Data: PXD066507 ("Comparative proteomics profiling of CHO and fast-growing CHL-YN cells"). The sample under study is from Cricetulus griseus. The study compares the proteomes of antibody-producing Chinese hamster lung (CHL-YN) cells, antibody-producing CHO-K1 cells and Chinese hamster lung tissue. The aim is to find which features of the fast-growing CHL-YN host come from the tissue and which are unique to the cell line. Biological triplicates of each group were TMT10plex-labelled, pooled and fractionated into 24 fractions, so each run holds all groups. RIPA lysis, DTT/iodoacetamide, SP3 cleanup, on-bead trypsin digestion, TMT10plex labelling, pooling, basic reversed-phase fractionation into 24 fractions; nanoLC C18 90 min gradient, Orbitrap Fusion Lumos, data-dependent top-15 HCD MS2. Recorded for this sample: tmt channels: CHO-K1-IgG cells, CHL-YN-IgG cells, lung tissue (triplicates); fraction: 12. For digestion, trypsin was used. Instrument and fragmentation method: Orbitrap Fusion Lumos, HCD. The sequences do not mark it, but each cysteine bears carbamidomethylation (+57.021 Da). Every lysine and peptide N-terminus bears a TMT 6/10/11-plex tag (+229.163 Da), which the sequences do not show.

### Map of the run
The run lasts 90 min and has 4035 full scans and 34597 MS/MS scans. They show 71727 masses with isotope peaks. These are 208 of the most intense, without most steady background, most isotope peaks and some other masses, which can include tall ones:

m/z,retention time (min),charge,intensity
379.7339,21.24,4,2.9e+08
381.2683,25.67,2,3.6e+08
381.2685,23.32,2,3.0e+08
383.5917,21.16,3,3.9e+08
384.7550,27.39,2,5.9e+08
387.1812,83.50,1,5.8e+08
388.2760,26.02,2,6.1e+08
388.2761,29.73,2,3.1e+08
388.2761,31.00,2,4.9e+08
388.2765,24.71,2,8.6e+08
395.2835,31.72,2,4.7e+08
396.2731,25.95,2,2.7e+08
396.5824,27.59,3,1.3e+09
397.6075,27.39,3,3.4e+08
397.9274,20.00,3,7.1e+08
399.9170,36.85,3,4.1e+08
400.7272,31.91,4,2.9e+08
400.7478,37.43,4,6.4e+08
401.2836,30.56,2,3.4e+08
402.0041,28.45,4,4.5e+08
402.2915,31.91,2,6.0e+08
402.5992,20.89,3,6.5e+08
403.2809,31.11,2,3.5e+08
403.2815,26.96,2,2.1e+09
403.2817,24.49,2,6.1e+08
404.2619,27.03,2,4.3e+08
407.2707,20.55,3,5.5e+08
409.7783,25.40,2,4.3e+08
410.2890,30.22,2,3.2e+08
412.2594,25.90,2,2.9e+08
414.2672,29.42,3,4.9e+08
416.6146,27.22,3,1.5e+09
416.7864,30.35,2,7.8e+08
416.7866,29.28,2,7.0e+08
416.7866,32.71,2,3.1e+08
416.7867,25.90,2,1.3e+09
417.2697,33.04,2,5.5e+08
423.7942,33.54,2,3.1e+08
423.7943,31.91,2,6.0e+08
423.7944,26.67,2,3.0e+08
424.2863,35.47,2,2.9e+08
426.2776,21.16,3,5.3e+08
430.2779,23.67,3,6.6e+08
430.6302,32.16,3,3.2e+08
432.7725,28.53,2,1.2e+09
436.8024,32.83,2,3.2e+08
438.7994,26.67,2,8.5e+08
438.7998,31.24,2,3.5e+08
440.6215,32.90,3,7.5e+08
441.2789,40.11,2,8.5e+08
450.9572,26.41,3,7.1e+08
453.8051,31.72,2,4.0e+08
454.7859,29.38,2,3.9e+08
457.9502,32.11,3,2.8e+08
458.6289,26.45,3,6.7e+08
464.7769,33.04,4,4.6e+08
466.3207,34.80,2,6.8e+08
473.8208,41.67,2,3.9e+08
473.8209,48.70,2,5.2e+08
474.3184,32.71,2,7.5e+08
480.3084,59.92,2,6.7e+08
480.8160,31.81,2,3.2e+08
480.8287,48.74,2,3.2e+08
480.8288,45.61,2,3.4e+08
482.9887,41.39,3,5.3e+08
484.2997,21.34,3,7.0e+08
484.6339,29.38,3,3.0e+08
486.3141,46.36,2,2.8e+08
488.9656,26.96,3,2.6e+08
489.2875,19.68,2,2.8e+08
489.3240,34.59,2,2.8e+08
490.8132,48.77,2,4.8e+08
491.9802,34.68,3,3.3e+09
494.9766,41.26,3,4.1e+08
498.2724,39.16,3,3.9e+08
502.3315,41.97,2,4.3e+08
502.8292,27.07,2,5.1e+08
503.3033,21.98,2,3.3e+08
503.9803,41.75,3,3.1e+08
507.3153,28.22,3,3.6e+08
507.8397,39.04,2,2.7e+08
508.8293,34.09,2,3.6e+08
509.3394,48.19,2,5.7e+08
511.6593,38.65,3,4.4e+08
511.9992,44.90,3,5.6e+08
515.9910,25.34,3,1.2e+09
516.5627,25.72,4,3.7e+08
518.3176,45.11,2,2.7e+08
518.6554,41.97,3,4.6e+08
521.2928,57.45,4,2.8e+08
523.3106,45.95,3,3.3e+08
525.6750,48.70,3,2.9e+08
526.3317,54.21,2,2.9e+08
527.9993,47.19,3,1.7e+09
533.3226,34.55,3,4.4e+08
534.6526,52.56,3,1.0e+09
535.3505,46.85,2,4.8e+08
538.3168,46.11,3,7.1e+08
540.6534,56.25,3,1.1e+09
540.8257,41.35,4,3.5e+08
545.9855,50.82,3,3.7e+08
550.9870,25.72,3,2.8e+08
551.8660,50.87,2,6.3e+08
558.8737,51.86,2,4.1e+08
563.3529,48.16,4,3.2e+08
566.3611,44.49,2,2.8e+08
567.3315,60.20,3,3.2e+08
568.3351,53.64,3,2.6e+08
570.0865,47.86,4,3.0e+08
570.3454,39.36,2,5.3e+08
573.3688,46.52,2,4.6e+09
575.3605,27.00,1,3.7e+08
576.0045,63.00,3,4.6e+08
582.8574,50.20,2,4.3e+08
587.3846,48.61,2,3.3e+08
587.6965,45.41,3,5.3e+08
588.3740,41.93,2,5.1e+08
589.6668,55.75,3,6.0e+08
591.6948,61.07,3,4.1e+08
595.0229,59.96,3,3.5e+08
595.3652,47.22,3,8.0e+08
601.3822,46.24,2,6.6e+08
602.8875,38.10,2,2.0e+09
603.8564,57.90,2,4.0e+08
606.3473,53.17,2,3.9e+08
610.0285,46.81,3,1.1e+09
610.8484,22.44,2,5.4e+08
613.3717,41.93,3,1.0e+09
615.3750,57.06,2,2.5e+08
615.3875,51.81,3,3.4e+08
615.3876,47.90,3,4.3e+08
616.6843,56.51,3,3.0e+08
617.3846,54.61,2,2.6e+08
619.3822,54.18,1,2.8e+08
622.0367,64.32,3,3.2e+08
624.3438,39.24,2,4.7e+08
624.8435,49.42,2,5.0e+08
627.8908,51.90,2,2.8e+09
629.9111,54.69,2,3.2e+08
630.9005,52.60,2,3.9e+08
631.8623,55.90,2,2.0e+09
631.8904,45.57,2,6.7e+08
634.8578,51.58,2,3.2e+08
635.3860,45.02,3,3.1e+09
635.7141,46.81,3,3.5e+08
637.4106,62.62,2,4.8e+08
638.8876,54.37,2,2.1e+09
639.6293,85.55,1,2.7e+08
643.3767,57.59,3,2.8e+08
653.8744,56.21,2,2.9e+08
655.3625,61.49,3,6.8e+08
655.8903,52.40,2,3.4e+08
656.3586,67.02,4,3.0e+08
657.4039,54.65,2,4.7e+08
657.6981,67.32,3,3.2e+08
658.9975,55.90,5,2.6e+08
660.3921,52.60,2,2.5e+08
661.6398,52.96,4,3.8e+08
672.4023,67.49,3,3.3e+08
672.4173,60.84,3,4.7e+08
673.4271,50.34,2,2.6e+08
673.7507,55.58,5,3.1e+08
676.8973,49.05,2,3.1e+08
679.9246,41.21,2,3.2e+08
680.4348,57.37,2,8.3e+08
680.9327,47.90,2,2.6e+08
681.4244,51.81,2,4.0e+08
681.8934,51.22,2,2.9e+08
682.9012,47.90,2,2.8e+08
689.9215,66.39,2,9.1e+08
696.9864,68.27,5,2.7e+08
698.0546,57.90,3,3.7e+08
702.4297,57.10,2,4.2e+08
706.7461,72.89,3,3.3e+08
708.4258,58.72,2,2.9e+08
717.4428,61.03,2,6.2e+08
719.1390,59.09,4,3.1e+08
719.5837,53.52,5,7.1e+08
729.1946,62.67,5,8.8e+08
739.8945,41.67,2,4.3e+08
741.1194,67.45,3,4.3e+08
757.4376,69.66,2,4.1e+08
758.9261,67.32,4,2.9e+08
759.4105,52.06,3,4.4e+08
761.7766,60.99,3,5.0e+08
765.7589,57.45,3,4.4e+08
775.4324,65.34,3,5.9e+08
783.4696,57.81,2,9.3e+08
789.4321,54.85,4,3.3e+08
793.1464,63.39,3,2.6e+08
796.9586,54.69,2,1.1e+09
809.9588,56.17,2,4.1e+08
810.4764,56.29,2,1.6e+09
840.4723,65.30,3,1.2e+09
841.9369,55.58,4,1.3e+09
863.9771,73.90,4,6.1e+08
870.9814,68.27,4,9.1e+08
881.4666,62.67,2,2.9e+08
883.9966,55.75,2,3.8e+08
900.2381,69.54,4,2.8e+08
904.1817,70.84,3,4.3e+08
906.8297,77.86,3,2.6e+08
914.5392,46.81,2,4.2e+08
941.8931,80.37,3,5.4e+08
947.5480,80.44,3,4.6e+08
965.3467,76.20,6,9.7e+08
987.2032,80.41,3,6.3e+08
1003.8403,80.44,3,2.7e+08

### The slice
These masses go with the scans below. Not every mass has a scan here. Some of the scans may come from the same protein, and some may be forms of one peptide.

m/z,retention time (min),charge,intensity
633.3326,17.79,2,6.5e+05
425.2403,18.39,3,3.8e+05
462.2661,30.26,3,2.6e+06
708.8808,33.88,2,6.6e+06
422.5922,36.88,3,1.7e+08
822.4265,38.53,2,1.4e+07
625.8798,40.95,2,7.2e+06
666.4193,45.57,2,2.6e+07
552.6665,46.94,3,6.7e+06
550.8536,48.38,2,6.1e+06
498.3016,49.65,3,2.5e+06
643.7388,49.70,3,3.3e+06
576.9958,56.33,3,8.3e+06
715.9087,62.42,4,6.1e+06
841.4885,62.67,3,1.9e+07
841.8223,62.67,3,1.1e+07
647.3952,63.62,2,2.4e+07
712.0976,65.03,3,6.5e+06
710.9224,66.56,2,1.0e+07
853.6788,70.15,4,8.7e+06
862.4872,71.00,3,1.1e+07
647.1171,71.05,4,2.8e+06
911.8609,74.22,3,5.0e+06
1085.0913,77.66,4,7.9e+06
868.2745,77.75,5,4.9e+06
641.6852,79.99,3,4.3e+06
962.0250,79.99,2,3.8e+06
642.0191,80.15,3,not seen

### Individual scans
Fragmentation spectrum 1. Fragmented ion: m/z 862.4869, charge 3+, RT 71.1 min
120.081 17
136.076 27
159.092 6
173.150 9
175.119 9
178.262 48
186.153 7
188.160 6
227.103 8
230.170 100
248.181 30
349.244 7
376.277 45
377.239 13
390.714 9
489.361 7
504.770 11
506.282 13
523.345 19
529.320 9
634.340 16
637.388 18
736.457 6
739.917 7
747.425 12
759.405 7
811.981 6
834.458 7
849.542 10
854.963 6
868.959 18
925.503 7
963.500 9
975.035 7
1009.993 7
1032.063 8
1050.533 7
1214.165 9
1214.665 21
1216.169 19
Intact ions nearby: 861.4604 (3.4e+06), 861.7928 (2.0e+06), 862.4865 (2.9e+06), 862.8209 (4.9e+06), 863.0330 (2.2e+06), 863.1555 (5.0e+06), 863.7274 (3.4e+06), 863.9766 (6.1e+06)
Matched peaks:
120.081: immonium F
230.170: tag ion
349.244: a1
376.277: y1
377.239: b1
506.282: b2
523.345: y2
634.340: b3
637.388: y3
736.457: y4
739.917: b9(2+)
747.425: b4
811.981: y10(2+)
834.458: b5
849.542: y5
868.959: b11(2+)
925.503: b12(2+)
963.500: b6
975.035: b13(2+)
1032.063: b14(2+)
1050.533: b7
Candidate: FEQLSESAKEELVNFK
Conf.: 99%
Next best: none close
From: Sorting nexin (Snx5, A0A8C2QHA9)

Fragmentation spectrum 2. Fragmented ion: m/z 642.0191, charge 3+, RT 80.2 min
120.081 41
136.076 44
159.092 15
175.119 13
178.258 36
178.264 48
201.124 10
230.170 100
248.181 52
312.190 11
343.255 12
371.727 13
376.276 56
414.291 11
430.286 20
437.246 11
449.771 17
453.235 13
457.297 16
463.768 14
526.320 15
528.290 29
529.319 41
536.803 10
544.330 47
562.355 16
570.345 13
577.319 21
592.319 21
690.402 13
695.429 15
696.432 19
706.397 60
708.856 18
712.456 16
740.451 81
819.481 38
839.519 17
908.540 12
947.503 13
Matched peaks:
120.081: immonium F
159.092: immonium W
230.170: tag ion
376.276: y1
562.355: y2
577.319: b3
690.402: b4
947.503: b6
Candidate: EAFLQEVWEWK as its M+1 isotope
Conf.: 60%
Next best: none close
From: U6 snRNA-associated Sm-like protein LSm2 (H671_1g2778, A0A061IM03), if the peptide is right

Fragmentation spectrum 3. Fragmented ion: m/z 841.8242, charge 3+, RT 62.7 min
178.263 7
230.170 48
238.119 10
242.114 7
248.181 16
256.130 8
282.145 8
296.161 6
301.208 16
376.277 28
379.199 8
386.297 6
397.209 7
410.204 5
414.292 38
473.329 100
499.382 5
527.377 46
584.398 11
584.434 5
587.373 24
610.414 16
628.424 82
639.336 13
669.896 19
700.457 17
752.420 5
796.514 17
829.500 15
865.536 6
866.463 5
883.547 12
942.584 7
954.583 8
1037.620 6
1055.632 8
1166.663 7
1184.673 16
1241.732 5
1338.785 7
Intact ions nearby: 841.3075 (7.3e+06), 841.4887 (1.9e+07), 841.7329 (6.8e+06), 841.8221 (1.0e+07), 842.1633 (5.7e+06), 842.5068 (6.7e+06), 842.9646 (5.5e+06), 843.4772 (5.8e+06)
Matched peaks:
230.170: tag ion
238.119: internal PAS-H2O
256.130: internal PAS
296.161: internal PPT
301.208: b1
376.277: y1
386.297: a2
397.209: internal PPTT
414.292: b2
473.329: y2
499.382: a3
527.377: b3
587.373: y3
610.414: b4-H2O
628.424: b4
639.336: internal PPTTLE
669.896: y10(2+)
700.457: y4
796.514: b6
829.500: y5
865.536: b7-H2O
883.547: b7
942.584: y6
954.583: b8
1037.620: b9-H2O
1055.632: b9
1166.663: b10-H2O
1184.673: b10
1241.732: y9
1338.785: y10
Candidate: ALITPASATEPPTTLELNPK as its M+1 isotope
Conf.: 99%
Next best: none close
From: Receptor expression-enhancing protein (Reep6, A0A9J7G3G6)

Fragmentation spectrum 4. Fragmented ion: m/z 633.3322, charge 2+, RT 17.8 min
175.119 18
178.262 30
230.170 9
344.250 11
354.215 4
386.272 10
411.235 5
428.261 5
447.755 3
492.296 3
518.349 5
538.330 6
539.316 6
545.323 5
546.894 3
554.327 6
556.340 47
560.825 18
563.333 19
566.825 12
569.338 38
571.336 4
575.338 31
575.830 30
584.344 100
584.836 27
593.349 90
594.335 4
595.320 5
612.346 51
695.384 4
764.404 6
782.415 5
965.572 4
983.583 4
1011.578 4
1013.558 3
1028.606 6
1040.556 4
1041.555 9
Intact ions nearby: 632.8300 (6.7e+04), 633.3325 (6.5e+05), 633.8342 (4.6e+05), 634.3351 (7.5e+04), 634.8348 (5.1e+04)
Matched peaks: none made
Candidate: no confident match

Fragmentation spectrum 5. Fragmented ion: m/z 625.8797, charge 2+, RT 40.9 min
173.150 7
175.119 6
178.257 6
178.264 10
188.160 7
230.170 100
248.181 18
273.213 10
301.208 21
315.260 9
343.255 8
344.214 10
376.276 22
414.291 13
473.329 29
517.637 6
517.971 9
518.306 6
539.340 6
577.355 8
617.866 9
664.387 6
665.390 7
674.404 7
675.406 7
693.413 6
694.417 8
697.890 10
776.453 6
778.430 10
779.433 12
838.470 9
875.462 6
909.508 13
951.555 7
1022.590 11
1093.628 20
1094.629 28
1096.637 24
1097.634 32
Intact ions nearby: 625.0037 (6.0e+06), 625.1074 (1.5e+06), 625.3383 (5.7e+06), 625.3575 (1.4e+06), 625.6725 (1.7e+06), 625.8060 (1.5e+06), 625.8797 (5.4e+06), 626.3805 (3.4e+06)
Matched peaks:
230.170: tag ion
273.213: a1
301.208: b1
376.276: y1
414.291: b2
473.329: y2
577.355: b3
664.387: b4
674.404: y4
778.430: b5
Candidate: ALYSNPK
Conf.: 99%
Next best: none close
From: Carboxypeptidase (Scpep1, G3H1D5)

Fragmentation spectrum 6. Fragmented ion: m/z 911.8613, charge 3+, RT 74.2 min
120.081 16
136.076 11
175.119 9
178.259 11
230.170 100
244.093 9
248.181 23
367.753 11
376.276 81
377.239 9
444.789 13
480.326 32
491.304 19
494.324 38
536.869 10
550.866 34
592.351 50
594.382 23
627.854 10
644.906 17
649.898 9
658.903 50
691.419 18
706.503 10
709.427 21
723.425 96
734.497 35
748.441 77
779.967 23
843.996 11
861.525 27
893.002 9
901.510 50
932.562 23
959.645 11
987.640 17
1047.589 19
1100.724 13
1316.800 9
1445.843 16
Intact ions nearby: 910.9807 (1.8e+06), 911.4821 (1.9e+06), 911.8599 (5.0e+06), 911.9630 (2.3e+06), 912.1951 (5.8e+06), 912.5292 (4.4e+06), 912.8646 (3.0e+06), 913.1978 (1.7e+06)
Matched peaks:
120.081: immonium F
230.170: tag ion
244.093: internal QD
367.753: b2(2+)
376.276: y1
377.239: b1
444.789: b4(2+)
491.304: y2
494.324: b5(2+)
550.866: b6(2+)
592.351: y3
594.382: b7(2+)
649.898: b8-H2O(2+)
658.903: b8(2+)
691.419: y4
706.503: a2
723.425: b9(2+)
734.497: b2
748.441: y5
779.967: b10(2+)
843.996: b11(2+)
861.525: y6
893.002: b12-NH3(2+)
901.510: b12(2+)
932.562: y7
959.645: a5
987.640: b5
1047.589: y8
1100.724: b6
1316.800: b8
1445.843: b9
Candidate: FKPGVISEELQDALGVTDK
Conf.: 99%
Next best: none close
From: Zinc finger CCHC domain-containing protein 8 (H671_4g12372, A0A061I7G8)

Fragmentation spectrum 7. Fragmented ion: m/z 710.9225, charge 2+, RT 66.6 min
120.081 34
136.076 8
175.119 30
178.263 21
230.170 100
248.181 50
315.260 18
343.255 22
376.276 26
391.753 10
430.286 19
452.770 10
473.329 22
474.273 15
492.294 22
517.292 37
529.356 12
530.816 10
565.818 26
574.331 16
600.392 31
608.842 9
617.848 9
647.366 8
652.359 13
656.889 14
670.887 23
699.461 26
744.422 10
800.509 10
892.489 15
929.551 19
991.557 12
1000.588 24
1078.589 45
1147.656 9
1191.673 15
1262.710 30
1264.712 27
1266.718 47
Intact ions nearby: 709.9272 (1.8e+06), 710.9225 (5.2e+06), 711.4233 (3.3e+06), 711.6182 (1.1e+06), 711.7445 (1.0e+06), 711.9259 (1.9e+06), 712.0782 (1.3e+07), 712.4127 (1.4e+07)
Matched peaks:
120.081: immonium F
175.119: y1
230.170: tag ion
315.260: a1
343.255: b1
430.286: b2
492.294: y4
529.356: b3
600.392: b4
699.461: b5
800.509: b6
892.489: y8
929.551: b7
991.557: y9
1000.588: b8
1078.589: y10
1147.656: b9
Candidate: LSVAVTEAFVR
Conf.: 99%
Next best: none close
From: U6 snRNA-associated Sm-like protein LSm2 (H671_1g2778, A0A061IM03)

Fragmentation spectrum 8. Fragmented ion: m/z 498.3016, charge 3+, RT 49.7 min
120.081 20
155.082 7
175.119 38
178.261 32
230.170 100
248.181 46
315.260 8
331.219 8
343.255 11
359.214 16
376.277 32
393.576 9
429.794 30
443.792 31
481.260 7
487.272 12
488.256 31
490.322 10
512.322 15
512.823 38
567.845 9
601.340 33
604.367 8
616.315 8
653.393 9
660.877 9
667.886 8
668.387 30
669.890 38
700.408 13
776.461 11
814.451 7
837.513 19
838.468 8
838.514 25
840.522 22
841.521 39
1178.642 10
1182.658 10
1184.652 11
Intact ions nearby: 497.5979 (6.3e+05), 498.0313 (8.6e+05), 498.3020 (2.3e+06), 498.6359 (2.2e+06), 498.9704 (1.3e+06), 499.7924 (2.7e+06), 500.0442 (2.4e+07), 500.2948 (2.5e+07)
Matched peaks:
120.081: immonium F
175.119: y1
230.170: tag ion
331.219: a1
359.214: b1
488.256: b2
567.845: y7(2+)
601.340: b3
700.408: b4
776.461: y4-NH3
814.451: b5
Candidate: EELVNFKR
Conf.: 99%
Next best: none close
From: Sorting nexin (Snx5, A0A8C2QHA9)

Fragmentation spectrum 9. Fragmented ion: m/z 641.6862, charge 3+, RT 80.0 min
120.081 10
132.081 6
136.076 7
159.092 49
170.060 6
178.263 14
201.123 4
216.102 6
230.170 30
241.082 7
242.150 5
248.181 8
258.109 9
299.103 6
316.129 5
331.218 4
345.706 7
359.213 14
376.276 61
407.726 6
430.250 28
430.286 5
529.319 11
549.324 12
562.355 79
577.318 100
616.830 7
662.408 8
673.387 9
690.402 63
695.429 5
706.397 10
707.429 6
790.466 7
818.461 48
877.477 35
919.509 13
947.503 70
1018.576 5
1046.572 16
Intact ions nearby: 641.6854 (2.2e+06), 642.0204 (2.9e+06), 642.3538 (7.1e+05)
Matched peaks:
120.081: immonium F
159.092: immonium W
230.170: tag ion
242.150: internal LQ
258.109: internal QE
316.129: internal WE
331.218: a1
359.213: b1
376.276: y1
430.250: b2
549.324: a3
562.355: y2
577.318: b3
662.408: a4
673.387: y3-H2O
690.402: b4
790.466: a5
818.461: b5
877.477: y4
919.509: a6
947.503: b6
1018.576: a7
1046.572: b7
Candidate: EAFLQEVWEWK
Conf.: 99%
Next best: none close
From: U6 snRNA-associated Sm-like protein LSm2 (H671_1g2778, A0A061IM03)

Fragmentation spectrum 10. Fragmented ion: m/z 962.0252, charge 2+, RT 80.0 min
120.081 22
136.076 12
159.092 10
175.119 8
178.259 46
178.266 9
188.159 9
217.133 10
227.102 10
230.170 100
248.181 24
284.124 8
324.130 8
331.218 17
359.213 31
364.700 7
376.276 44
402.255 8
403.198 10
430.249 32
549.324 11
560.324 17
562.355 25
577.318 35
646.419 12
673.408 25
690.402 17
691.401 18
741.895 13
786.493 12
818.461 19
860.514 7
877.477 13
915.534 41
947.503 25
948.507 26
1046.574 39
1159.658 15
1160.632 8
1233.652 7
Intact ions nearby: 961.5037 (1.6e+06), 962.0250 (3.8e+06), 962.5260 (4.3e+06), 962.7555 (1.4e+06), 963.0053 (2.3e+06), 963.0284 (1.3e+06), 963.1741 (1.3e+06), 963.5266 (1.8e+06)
The same neutral mass as scan 9, at another charge and at about the same time. The peaks in common include scan 9's b3, b4, b5, b6, b7, y1, y2 and y4.
Matched peaks:
120.081: immonium F
159.092: immonium W
230.170: tag ion
331.218: a1
359.213: b1
376.276: y1
402.255: a2
430.249: b2
549.324: a3
562.355: y2
577.318: b3
690.402: b4
691.401: y3
818.461: b5
877.477: y4
947.503: b6
948.507: b6+i
1046.574: b7
1233.652: y7
Candidate: EAFLQEVWEWK
Conf.: 99%
Next best: none close
From: U6 snRNA-associated Sm-like protein LSm2 (H671_1g2778, A0A061IM03)

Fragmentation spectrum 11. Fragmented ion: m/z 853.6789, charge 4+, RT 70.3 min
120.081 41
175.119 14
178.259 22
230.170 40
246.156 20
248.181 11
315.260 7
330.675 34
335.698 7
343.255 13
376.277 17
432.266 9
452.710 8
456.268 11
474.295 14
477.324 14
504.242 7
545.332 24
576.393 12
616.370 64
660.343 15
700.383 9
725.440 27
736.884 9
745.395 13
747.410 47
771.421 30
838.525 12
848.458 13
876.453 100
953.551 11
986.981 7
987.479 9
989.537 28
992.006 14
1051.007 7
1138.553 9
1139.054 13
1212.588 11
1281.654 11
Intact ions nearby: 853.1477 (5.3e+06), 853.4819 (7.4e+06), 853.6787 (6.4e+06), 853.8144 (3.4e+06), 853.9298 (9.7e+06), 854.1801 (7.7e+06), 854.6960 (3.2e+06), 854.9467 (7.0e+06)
Matched peaks:
120.081: immonium F
175.119: y1
230.170: tag ion
246.156: y2
315.260: a1
330.675: y5(2+)
343.255: b1
452.710: y7(2+)
474.295: b2
545.332: b3
616.370: b4
660.343: y5
736.884: y10-NH3(2+)
745.395: y10(2+)
747.410: b5
848.458: a6
876.453: b6
986.981: y14-NH3(2+)
987.479: y14-NH3(2+)+i
989.537: b7
1051.007: y15-NH3(2+)
1138.553: y17(2+)
1139.054: y17(2+)+i
Candidate: LMAAMEIFSAQQQEDIKDEDEREAR
Conf.: 99%
Next best: none close
From: FAS-associated factor 1 (Faf1, A0A8C2LYP2)

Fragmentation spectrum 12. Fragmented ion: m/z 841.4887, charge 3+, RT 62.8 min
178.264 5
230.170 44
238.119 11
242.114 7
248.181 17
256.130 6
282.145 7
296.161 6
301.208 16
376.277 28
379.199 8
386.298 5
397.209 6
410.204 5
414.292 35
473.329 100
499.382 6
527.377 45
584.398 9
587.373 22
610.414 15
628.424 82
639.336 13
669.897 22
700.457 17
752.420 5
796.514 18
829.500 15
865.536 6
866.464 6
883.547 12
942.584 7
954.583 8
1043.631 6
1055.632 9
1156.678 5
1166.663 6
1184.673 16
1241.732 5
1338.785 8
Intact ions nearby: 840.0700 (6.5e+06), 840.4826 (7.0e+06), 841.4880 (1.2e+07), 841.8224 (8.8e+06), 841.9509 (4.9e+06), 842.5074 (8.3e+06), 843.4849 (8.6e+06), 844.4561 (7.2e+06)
Matched peaks:
230.170: tag ion
238.119: internal PAS-H2O
256.130: internal PAS
296.161: internal PPT
301.208: b1
376.277: y1
386.298: a2
397.209: internal PPTT
414.292: b2
473.329: y2
499.382: a3
527.377: b3
587.373: y3
610.414: b4-H2O
628.424: b4
639.336: internal PPTTLE
669.897: y10(2+)
700.457: y4
796.514: b6
829.500: y5
865.536: b7-H2O
883.547: b7
942.584: y6
954.583: b8
1043.631: y7
1055.632: b9
1156.678: a10
1166.663: b10-H2O
1184.673: b10
1241.732: y9
1338.785: y10
Candidate: ALITPASATEPPTTLELNPK
Conf.: 99%
Next best: none close
From: Receptor expression-enhancing protein (Reep6, A0A9J7G3G6)

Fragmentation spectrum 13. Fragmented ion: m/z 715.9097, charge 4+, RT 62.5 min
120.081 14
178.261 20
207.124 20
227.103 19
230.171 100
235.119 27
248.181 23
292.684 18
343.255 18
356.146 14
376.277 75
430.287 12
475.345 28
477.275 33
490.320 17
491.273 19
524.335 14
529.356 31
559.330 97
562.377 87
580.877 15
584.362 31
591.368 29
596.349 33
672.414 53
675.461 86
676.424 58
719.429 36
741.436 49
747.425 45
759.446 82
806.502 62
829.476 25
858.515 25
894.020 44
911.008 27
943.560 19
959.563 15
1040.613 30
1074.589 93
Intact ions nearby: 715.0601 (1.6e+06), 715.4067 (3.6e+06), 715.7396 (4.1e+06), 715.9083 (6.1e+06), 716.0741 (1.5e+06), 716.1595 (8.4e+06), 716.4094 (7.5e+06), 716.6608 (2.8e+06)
Matched peaks:
207.124: internal PH-CO
227.103: internal PE
230.171: tag ion
235.119: internal PH
343.255: b1
376.277: y1
475.345: y2
559.330: b3
562.377: y3
584.362: internal PEK
596.349: y11(3+)
672.414: b4
675.461: y4
741.436: b5-H2O
747.425: internal PEKY
759.446: b5
806.502: y5
829.476: b11(2+)
858.515: b6
894.020: y11(2+)
911.008: b12(2+)
943.560: y6
959.563: b7
1040.613: y7
1074.589: b8
Candidate: LTDISVTDPEKYPHMLSVK
Conf.: 99%
Next best: none close
From: U6 snRNA-associated Sm-like protein LSm2 (H671_1g2778, A0A061IM03)
Likely co-fragmented peptide: VTVFPPSPEELQTNK (3+), giving b2 430.287, y2 490.320, b3 529.356, y3 591.368, b4 676.424, y4 719.429

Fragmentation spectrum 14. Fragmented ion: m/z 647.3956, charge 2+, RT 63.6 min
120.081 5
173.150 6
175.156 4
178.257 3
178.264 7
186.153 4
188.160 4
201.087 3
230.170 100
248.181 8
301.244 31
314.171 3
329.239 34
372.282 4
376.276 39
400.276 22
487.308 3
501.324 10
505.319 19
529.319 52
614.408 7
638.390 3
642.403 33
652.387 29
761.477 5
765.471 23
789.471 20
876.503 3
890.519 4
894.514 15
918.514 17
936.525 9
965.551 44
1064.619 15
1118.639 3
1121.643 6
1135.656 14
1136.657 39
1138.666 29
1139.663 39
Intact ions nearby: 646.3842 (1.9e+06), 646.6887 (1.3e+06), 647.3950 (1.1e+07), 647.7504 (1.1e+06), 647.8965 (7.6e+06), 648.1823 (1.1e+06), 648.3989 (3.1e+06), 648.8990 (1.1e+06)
Matched peaks:
120.081: immonium F
201.087: internal AE
230.170: tag ion
301.244: a1
314.171: internal AEL
329.239: b1
372.282: a2
376.276: y1
400.276: b2
487.308: y2-H2O
501.324: a3
505.319: y2
529.319: b3
614.408: a4
638.390: precursor-H2O(2+)
642.403: b4
652.387: y3
761.477: a5
765.471: y4
789.471: b5
876.503: y5-H2O
890.519: a6
894.514: y5
918.514: b6
965.551: y6
Candidate: VAELFEK
Conf.: 99%
Next best: none close
From: Sorting nexin (Snx5, A0A8C2QHA9)

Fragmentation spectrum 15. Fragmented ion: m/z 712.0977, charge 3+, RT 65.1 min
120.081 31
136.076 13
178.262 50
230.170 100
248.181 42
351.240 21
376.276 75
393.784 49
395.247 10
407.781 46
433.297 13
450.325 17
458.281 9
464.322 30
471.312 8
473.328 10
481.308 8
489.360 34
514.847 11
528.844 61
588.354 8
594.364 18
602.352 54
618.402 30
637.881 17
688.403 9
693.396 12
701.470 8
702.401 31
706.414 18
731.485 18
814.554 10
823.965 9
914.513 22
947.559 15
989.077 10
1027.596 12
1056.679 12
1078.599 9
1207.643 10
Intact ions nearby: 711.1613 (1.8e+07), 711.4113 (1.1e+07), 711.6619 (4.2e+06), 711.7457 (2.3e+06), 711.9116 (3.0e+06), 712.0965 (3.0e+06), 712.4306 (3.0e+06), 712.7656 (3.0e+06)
Matched peaks:
230.170: tag ion
351.240: b2(2+)
376.276: y1
407.781: b3(2+)
464.322: b4(2+)
489.360: y2
528.844: b5(2+)
594.364: b6(2+)
618.402: y3
637.881: b7(2+)
693.396: b8-H2O(2+)
701.470: b2
702.401: b8(2+)
706.414: precursor-NH3(3+)
731.485: y4
814.554: b3
947.559: y6
1056.679: b5
1078.599: y7
1207.643: y8
Candidate: KNLIEMSELEIK
Conf.: 99%
Next best: none close
From: Sorting nexin (Snx5, A0A8C2QHA9)

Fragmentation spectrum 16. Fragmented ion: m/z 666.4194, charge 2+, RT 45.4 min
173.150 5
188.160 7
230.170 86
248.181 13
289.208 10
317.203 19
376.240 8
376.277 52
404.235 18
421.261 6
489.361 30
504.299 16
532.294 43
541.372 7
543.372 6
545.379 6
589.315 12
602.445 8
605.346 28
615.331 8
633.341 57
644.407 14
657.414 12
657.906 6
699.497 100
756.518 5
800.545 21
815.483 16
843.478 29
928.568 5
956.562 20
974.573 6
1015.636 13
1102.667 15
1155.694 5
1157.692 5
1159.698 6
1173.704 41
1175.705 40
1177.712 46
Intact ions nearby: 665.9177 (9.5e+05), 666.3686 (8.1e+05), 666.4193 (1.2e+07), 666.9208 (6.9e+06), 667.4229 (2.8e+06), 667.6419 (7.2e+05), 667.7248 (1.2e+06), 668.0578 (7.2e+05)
Matched peaks:
230.170: tag ion
289.208: a1
317.203: b1
376.240: a2
376.277: y1
404.235: b2
489.361: y2
504.299: a3
532.294: b3
602.445: y3
605.346: a4
615.331: b4-H2O
633.341: b4
657.414: precursor-H2O(2+)
657.906: precursor-NH3(2+)
699.497: y4
800.545: y5
815.483: a6
843.478: b6
928.568: a7
956.562: b7
1015.636: y7
Candidate: SSQTPLLK
Conf.: 99%
Next best: none close
From: Receptor expression-enhancing protein (Reep6, A0A9J7G3G6)

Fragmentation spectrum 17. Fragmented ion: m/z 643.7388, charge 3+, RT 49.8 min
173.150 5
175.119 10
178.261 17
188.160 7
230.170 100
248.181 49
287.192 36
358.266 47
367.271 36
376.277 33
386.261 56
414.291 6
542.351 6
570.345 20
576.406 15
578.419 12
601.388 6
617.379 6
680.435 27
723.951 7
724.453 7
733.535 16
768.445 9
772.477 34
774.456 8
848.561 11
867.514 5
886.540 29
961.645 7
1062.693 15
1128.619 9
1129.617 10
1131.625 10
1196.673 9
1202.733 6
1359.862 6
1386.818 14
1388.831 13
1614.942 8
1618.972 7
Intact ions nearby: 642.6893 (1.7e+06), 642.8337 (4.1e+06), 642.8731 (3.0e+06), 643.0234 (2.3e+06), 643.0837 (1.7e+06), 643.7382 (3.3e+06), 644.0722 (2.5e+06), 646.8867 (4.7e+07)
Matched peaks:
230.170: tag ion
287.192: b1
358.266: a2
367.271: y2(2+)
376.277: y1
386.261: b2
542.351: a4
570.345: b4
680.435: y8(2+)
723.951: y9(2+)
724.453: y9(2+)+i
733.535: y2
768.445: b6
772.477: y10(2+)
848.561: y3
867.514: b7
961.645: y4
1062.693: y5
1196.673: b10
1359.862: y8
Candidate: GVPSPTVTLDKK
Conf.: 99%
Next best: none close
From: Platelet endothelial cell adhesion molecule (A0A8C2MRE2)

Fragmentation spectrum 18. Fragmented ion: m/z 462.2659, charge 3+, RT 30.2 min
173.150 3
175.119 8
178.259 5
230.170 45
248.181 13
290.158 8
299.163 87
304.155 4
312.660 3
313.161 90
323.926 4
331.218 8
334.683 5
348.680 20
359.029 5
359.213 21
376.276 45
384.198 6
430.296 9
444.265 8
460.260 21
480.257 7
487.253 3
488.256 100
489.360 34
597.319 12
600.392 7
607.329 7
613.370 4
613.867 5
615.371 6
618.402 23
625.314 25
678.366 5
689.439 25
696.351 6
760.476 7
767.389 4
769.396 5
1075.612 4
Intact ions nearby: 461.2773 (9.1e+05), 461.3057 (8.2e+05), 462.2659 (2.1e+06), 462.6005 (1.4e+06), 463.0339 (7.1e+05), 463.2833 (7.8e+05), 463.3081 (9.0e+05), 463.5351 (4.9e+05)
Matched peaks:
230.170: tag ion
304.155: b3-H2O(2+)
313.161: b3(2+)
331.218: a1
348.680: b4(2+)
359.213: b1
376.276: y1
384.198: b5(2+)
460.260: a2
488.256: b2
489.360: y2
597.319: a3
600.392: y3-H2O
618.402: y3
625.314: b3
689.439: y4
696.351: b4
760.476: y5
767.389: b5
Candidate: EEHAAELK
Conf.: 99%
Next best: none close
From: GRIP1-associated protein 1 (I79_012261, G3HNC4)

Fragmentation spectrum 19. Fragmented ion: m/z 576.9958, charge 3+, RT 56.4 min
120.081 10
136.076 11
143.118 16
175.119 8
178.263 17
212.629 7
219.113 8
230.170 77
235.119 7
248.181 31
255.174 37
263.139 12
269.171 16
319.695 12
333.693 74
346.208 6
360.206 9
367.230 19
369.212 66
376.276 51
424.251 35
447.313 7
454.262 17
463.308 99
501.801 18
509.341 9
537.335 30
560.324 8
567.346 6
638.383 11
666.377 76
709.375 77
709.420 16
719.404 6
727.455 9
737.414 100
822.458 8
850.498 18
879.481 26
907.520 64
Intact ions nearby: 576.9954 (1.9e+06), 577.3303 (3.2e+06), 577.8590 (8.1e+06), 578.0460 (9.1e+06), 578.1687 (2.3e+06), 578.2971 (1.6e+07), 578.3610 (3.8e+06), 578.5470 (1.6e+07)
Matched peaks:
212.629: b2(2+)
230.170: tag ion
269.171: b3(2+)
333.693: b4(2+)
360.206: b5-H2O(2+)
367.230: b1
369.212: b5(2+)
376.276: y1
424.251: b2
454.262: b7(2+)
463.308: y2
501.801: b8-H2O(2+)
509.341: a3
537.335: b3
560.324: y3-H2O
638.383: a4
666.377: b4
709.375: y4
709.420: a5
719.404: b5-H2O
737.414: b5
822.458: y5
850.498: b6
879.481: y6
907.520: b7
Candidate: HGLEAIGIMDSK
Conf.: 99%
Next best: none close
From: U6 snRNA-associated Sm-like protein LSm2 (H671_1g2778, A0A061IM03)

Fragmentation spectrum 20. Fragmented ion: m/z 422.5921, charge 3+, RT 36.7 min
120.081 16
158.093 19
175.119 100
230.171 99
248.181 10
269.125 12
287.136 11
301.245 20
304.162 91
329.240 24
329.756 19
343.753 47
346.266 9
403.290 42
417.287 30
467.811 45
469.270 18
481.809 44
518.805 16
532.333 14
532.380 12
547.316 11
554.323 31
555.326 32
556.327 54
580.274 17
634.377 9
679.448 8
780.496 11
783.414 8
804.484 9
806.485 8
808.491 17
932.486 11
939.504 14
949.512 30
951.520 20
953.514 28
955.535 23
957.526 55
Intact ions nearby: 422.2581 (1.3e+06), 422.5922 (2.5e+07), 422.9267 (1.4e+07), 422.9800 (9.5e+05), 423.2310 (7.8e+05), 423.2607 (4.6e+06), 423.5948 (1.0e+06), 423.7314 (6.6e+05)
Matched peaks: none made
Candidate: unknown

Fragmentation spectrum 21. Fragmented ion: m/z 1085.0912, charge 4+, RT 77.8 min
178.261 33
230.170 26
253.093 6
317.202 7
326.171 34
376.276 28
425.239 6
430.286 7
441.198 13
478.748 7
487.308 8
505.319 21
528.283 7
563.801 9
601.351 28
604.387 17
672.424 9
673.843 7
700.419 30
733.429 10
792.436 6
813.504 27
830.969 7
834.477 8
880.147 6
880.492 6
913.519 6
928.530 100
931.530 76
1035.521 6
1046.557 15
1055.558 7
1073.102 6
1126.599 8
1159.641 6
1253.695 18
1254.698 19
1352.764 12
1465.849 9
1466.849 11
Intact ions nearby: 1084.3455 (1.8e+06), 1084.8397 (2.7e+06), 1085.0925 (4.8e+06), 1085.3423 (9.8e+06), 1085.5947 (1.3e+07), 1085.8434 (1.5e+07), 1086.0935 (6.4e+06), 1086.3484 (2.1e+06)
Matched peaks:
230.170: tag ion
253.093: internal HD
317.202: b1
326.171: internal IDP
376.276: y1
425.239: internal VIDP
430.286: b2
441.198: internal DPLD
487.308: b3
505.319: y2
601.351: b4
604.387: y3
672.424: a5
700.419: b5
733.429: y4
813.504: b6
834.477: y5
913.519: y6-H2O
928.530: b7
931.530: y6
1046.557: y7
1159.641: y8
1253.695: b10
1254.698: b10+i
1352.764: b11
1465.849: b12
1466.849: b12+i
Candidate: SLGNVIDPLDVIHGVSLQGLHDQLLNSNLDPTEVEK
Conf.: 99%
Next best: none close
From: U6 snRNA-associated Sm-like protein LSm2 (H671_1g2778, A0A061IM03)

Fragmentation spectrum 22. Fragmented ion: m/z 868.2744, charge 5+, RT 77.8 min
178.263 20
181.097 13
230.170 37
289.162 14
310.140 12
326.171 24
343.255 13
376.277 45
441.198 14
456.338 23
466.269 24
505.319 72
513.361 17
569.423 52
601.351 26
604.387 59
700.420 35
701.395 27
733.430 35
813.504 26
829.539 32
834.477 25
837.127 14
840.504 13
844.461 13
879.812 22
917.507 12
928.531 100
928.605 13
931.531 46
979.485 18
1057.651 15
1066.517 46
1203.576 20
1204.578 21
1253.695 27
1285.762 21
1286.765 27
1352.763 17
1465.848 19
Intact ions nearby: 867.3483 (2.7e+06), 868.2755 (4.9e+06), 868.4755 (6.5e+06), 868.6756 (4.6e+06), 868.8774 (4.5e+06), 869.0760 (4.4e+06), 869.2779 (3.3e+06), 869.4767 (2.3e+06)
Same neutral mass as scan 21, at another charge and at about the same time. The peaks in common include that scan's b11, b12, y1, y2, y3, y4, y5 and y6.
Matched peaks:
230.170: tag ion
326.171: internal IDP
376.277: y1
441.198: internal DPLD
466.269: y6(2+)
505.319: y2
601.351: b4
604.387: y3
700.420: b5
733.430: y4
813.504: b6
834.477: y5
837.127: b22(3+)
879.812: b23(3+)
917.507: b24(3+)
928.531: b7
931.531: y6
1253.695: b10
1352.763: b11
1465.848: b12
Candidate: SLGNVIDPLDVIHGVSLQGLHDQLLNSNLDPTEVEK
Conf.: 90%
Next best: none close
From: U6 snRNA-associated Sm-like protein LSm2 (H671_1g2778, A0A061IM03)
Likely co-fragmented peptide: LILPYVELDLHSYDLGIENR (3+), giving y2 289.162, b2 456.338, b3 569.423, y6 701.395, b5 829.539, b6 928.605, y8 979.485, b7 1057.651, y9 1066.517, y10 1203.576, b9 1285.762

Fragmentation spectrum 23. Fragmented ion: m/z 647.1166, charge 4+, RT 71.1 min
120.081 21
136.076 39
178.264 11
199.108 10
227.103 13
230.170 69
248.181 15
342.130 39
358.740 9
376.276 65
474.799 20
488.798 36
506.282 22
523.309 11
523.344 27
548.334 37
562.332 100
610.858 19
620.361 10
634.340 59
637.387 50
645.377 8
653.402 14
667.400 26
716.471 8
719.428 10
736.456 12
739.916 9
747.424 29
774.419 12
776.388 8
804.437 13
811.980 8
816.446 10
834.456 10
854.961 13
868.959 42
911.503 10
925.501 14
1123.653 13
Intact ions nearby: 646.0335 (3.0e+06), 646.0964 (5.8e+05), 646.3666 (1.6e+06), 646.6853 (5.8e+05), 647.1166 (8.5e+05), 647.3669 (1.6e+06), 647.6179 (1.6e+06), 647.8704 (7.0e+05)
The same neutral mass as scan 1, at another charge and at about the same time. Recurring here: scan 1's b9(2+), b11(2+), b12(2+), y1, y2, y3, y4 and y10(2+).
Matched peaks:
120.081: immonium F
230.170: tag ion
376.276: y1
506.282: b2
523.344: y2
620.361: y3-NH3
634.340: b3
637.387: y3
645.377: internal ESAK
719.428: y4-NH3
736.456: y4
739.916: b9(2+)
747.424: b4
804.437: b10(2+)
811.980: y10(2+)
816.446: b5-H2O
834.456: b5
868.959: b11(2+)
911.503: y12-NH3(2+)
925.501: b12(2+)
Candidate: FEQLSESAKEELVNFK
Conf.: 99%
Next best: none close
From: Sorting nexin (Snx5, A0A8C2QHA9)

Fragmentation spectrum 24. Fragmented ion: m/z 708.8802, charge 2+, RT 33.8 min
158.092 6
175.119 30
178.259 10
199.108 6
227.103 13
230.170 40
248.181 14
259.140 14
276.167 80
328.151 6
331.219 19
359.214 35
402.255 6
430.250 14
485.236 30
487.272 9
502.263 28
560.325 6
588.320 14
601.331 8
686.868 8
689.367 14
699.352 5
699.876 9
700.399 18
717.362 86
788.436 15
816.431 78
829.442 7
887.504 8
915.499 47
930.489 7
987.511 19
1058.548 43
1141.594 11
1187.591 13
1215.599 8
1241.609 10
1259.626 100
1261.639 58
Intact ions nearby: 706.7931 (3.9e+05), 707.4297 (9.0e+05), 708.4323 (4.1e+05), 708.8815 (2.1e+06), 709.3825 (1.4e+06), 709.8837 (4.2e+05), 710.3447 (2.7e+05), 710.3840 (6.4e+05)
Matched peaks:
158.092: y1-NH3
175.119: y1
199.108: internal PE-CO
227.103: internal PE
230.170: tag ion
259.140: y2-NH3
276.167: y2
328.151: internal PET
331.219: a1
359.214: b1
402.255: a2
430.250: b2
485.236: y4-NH3
487.272: b3
502.263: y4
560.325: a4
588.320: b4
601.331: y5
689.367: a5
699.352: b5-H2O
699.876: precursor-H2O(2+)
700.399: y6
717.362: b5
788.436: a6
816.431: b6
829.442: y7
887.504: a7
915.499: b7
930.489: y8
987.511: y9
1058.548: y10
1141.594: b9
Candidate: EAGTEVVPETR
Conf.: 99%
Next best: none close
From: KN motif and ankyrin repeat domain-containing protein 3 isoform X2 (Kank3, A0A9J7GZ29)

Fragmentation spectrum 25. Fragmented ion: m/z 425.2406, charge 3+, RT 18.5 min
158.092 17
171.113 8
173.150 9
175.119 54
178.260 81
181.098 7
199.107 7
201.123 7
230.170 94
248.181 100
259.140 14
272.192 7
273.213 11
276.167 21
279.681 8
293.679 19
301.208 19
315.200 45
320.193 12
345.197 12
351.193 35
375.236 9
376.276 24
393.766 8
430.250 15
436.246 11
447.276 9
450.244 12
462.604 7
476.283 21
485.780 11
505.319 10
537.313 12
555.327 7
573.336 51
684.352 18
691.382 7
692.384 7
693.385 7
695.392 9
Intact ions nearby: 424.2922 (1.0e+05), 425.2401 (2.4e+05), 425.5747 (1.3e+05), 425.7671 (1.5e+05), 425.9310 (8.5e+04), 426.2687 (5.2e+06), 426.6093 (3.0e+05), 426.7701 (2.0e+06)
Matched peaks:
158.092: y1-NH3
175.119: y1
230.170: tag ion
259.140: y2-NH3
273.213: a1
276.167: y2
293.679: b3(2+)
301.208: b1
351.193: b4(2+)
375.236: y3
430.250: b2
450.244: b6(2+)
476.283: y4
555.327: y5-H2O
573.336: y5
684.352: b4-NH3
Candidate: AERDPTVTR
Conf.: 99%
Next best: none close
From: Laminin subunit alpha-3 isoform X2 (Lama3, A0A9J7GQA8)

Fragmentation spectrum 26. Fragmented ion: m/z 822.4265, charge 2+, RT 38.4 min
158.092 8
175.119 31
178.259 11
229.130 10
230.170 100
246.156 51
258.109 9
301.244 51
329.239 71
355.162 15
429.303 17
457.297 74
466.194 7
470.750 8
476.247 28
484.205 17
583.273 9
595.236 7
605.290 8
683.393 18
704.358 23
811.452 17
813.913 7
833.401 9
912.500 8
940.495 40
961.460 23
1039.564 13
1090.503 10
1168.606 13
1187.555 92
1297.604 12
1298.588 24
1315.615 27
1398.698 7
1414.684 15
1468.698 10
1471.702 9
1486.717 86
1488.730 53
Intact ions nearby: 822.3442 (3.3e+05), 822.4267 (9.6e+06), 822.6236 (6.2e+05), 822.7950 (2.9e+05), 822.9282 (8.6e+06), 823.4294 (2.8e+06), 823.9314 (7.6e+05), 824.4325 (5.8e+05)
Matched peaks:
158.092: y1-NH3
175.119: y1
229.130: y2-NH3
230.170: tag ion
246.156: y2
258.109: internal EQ
301.244: a1
329.239: b1
355.162: internal QPE
429.303: a2
457.297: b2
476.247: y4
484.205: internal PEQE
583.273: internal PEQEV
605.290: y5
683.393: b4
704.358: y6
811.452: b5
813.913: precursor-NH3(2+)
833.401: y7
912.500: a6
940.495: b6
961.460: y8
1039.564: b7
1090.503: y9
1168.606: b8
1187.555: y10
1297.604: y11-H2O
1298.588: y11-NH3
1315.615: y11
1398.698: b10
Candidate: VQPEQEVETEAR
Conf.: 99%
Next best: none close
From: KN motif and ankyrin repeat domain-containing protein 3 isoform X2 (Kank3, A0A9J7GZ29)

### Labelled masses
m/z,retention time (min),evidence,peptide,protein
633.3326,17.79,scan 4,not assigned,-
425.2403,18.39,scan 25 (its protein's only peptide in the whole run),AERDPTVTR,Lama3 (rests on one peptide)
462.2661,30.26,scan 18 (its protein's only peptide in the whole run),EEHAAELK,GRIP1-associated protein 1 (G3HNC4) (rests on one peptide)
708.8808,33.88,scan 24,EAGTEVVPETR,Kank3
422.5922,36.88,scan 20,not assigned,-
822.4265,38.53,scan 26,VQPEQEVETEAR,Kank3
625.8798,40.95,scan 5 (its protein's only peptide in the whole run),ALYSNPK,Scpep1 (rests on one peptide)
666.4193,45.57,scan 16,SSQTPLLK,Reep6
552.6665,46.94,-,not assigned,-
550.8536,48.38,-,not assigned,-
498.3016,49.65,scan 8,EELVNFKR,Snx5
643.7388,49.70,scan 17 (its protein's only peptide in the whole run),GVPSPTVTLDKK,Platelet endothelial cell adhesion molecule (A0A8C2MRE2) (rests on one peptide)
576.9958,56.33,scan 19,HGLEAIGIMDSK,U6 snRNA-associated Sm-like protein LSm2 (A0A061IM03)
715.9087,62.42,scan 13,LTDISVTDPEKYPHMLSVK,U6 snRNA-associated Sm-like protein LSm2 (A0A061IM03)
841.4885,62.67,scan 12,ALITPASATEPPTTLELNPK,Reep6
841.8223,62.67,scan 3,ALITPASATEPPTTLELNPK as its M+1 isotope,Reep6
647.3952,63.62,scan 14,VAELFEK,Snx5
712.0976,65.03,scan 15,KNLIEMSELEIK,Snx5
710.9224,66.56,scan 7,LSVAVTEAFVR,U6 snRNA-associated Sm-like protein LSm2 (A0A061IM03)
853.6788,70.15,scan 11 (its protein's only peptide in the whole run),LMAAMEIFSAQQQEDIKDEDEREAR,Faf1 (rests on one peptide)
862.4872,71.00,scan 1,FEQLSESAKEELVNFK,Snx5
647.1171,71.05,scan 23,FEQLSESAKEELVNFK,Snx5
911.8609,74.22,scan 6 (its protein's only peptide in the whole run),FKPGVISEELQDALGVTDK,Zinc finger CCHC domain-containing protein 8 (A0A061I7G8) (rests on one peptide)
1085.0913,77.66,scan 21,SLGNVIDPLDVIHGVSLQGLHDQLLNSNLDPTEVEK,U6 snRNA-associated Sm-like protein LSm2 (A0A061IM03)
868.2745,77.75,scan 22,SLGNVIDPLDVIHGVSLQGLHDQLLNSNLDPTEVEK,U6 snRNA-associated Sm-like protein LSm2 (A0A061IM03)
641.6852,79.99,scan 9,EAFLQEVWEWK,U6 snRNA-associated Sm-like protein LSm2 (A0A061IM03)
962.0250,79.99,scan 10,EAFLQEVWEWK,U6 snRNA-associated Sm-like protein LSm2 (A0A061IM03)
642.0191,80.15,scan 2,EAFLQEVWEWK as its M+1 isotope (uncertain),"U6 snRNA-associated Sm-like protein LSm2 (A0A061IM03), if the peptide is right"

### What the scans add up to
- Scans 1, 8, 14, 15 and 23: 4 peptides of Sorting nexin (Snx5, A0A8C2QHA9). These scans cover residues 269-275, 350-366 and 374-385 of its 404 residues.
- Scans 3, 12 and 16: 2 peptides of Receptor expression-enhancing protein (Reep6, A0A9J7G3G6). These scans cover residues 182-209 of its 211 residues.
- Scans 7, 9, 10, 13, 19, 21 and 22: 5 peptides of U6 snRNA-associated Sm-like protein LSm2 (H671_1g2778, A0A061IM03). These scans cover residues 259-277, 634-644, 675-685, 831-842 and 1120-1155 of its 2389 residues. Scan 2 may belong here too.
- Scans 24 and 26: 2 peptides of KN motif and ankyrin repeat domain-containing protein 3 isoform X2 (Kank3, A0A9J7GZ29). These scans cover residues 251-262 and 324-334 of its 814 residues.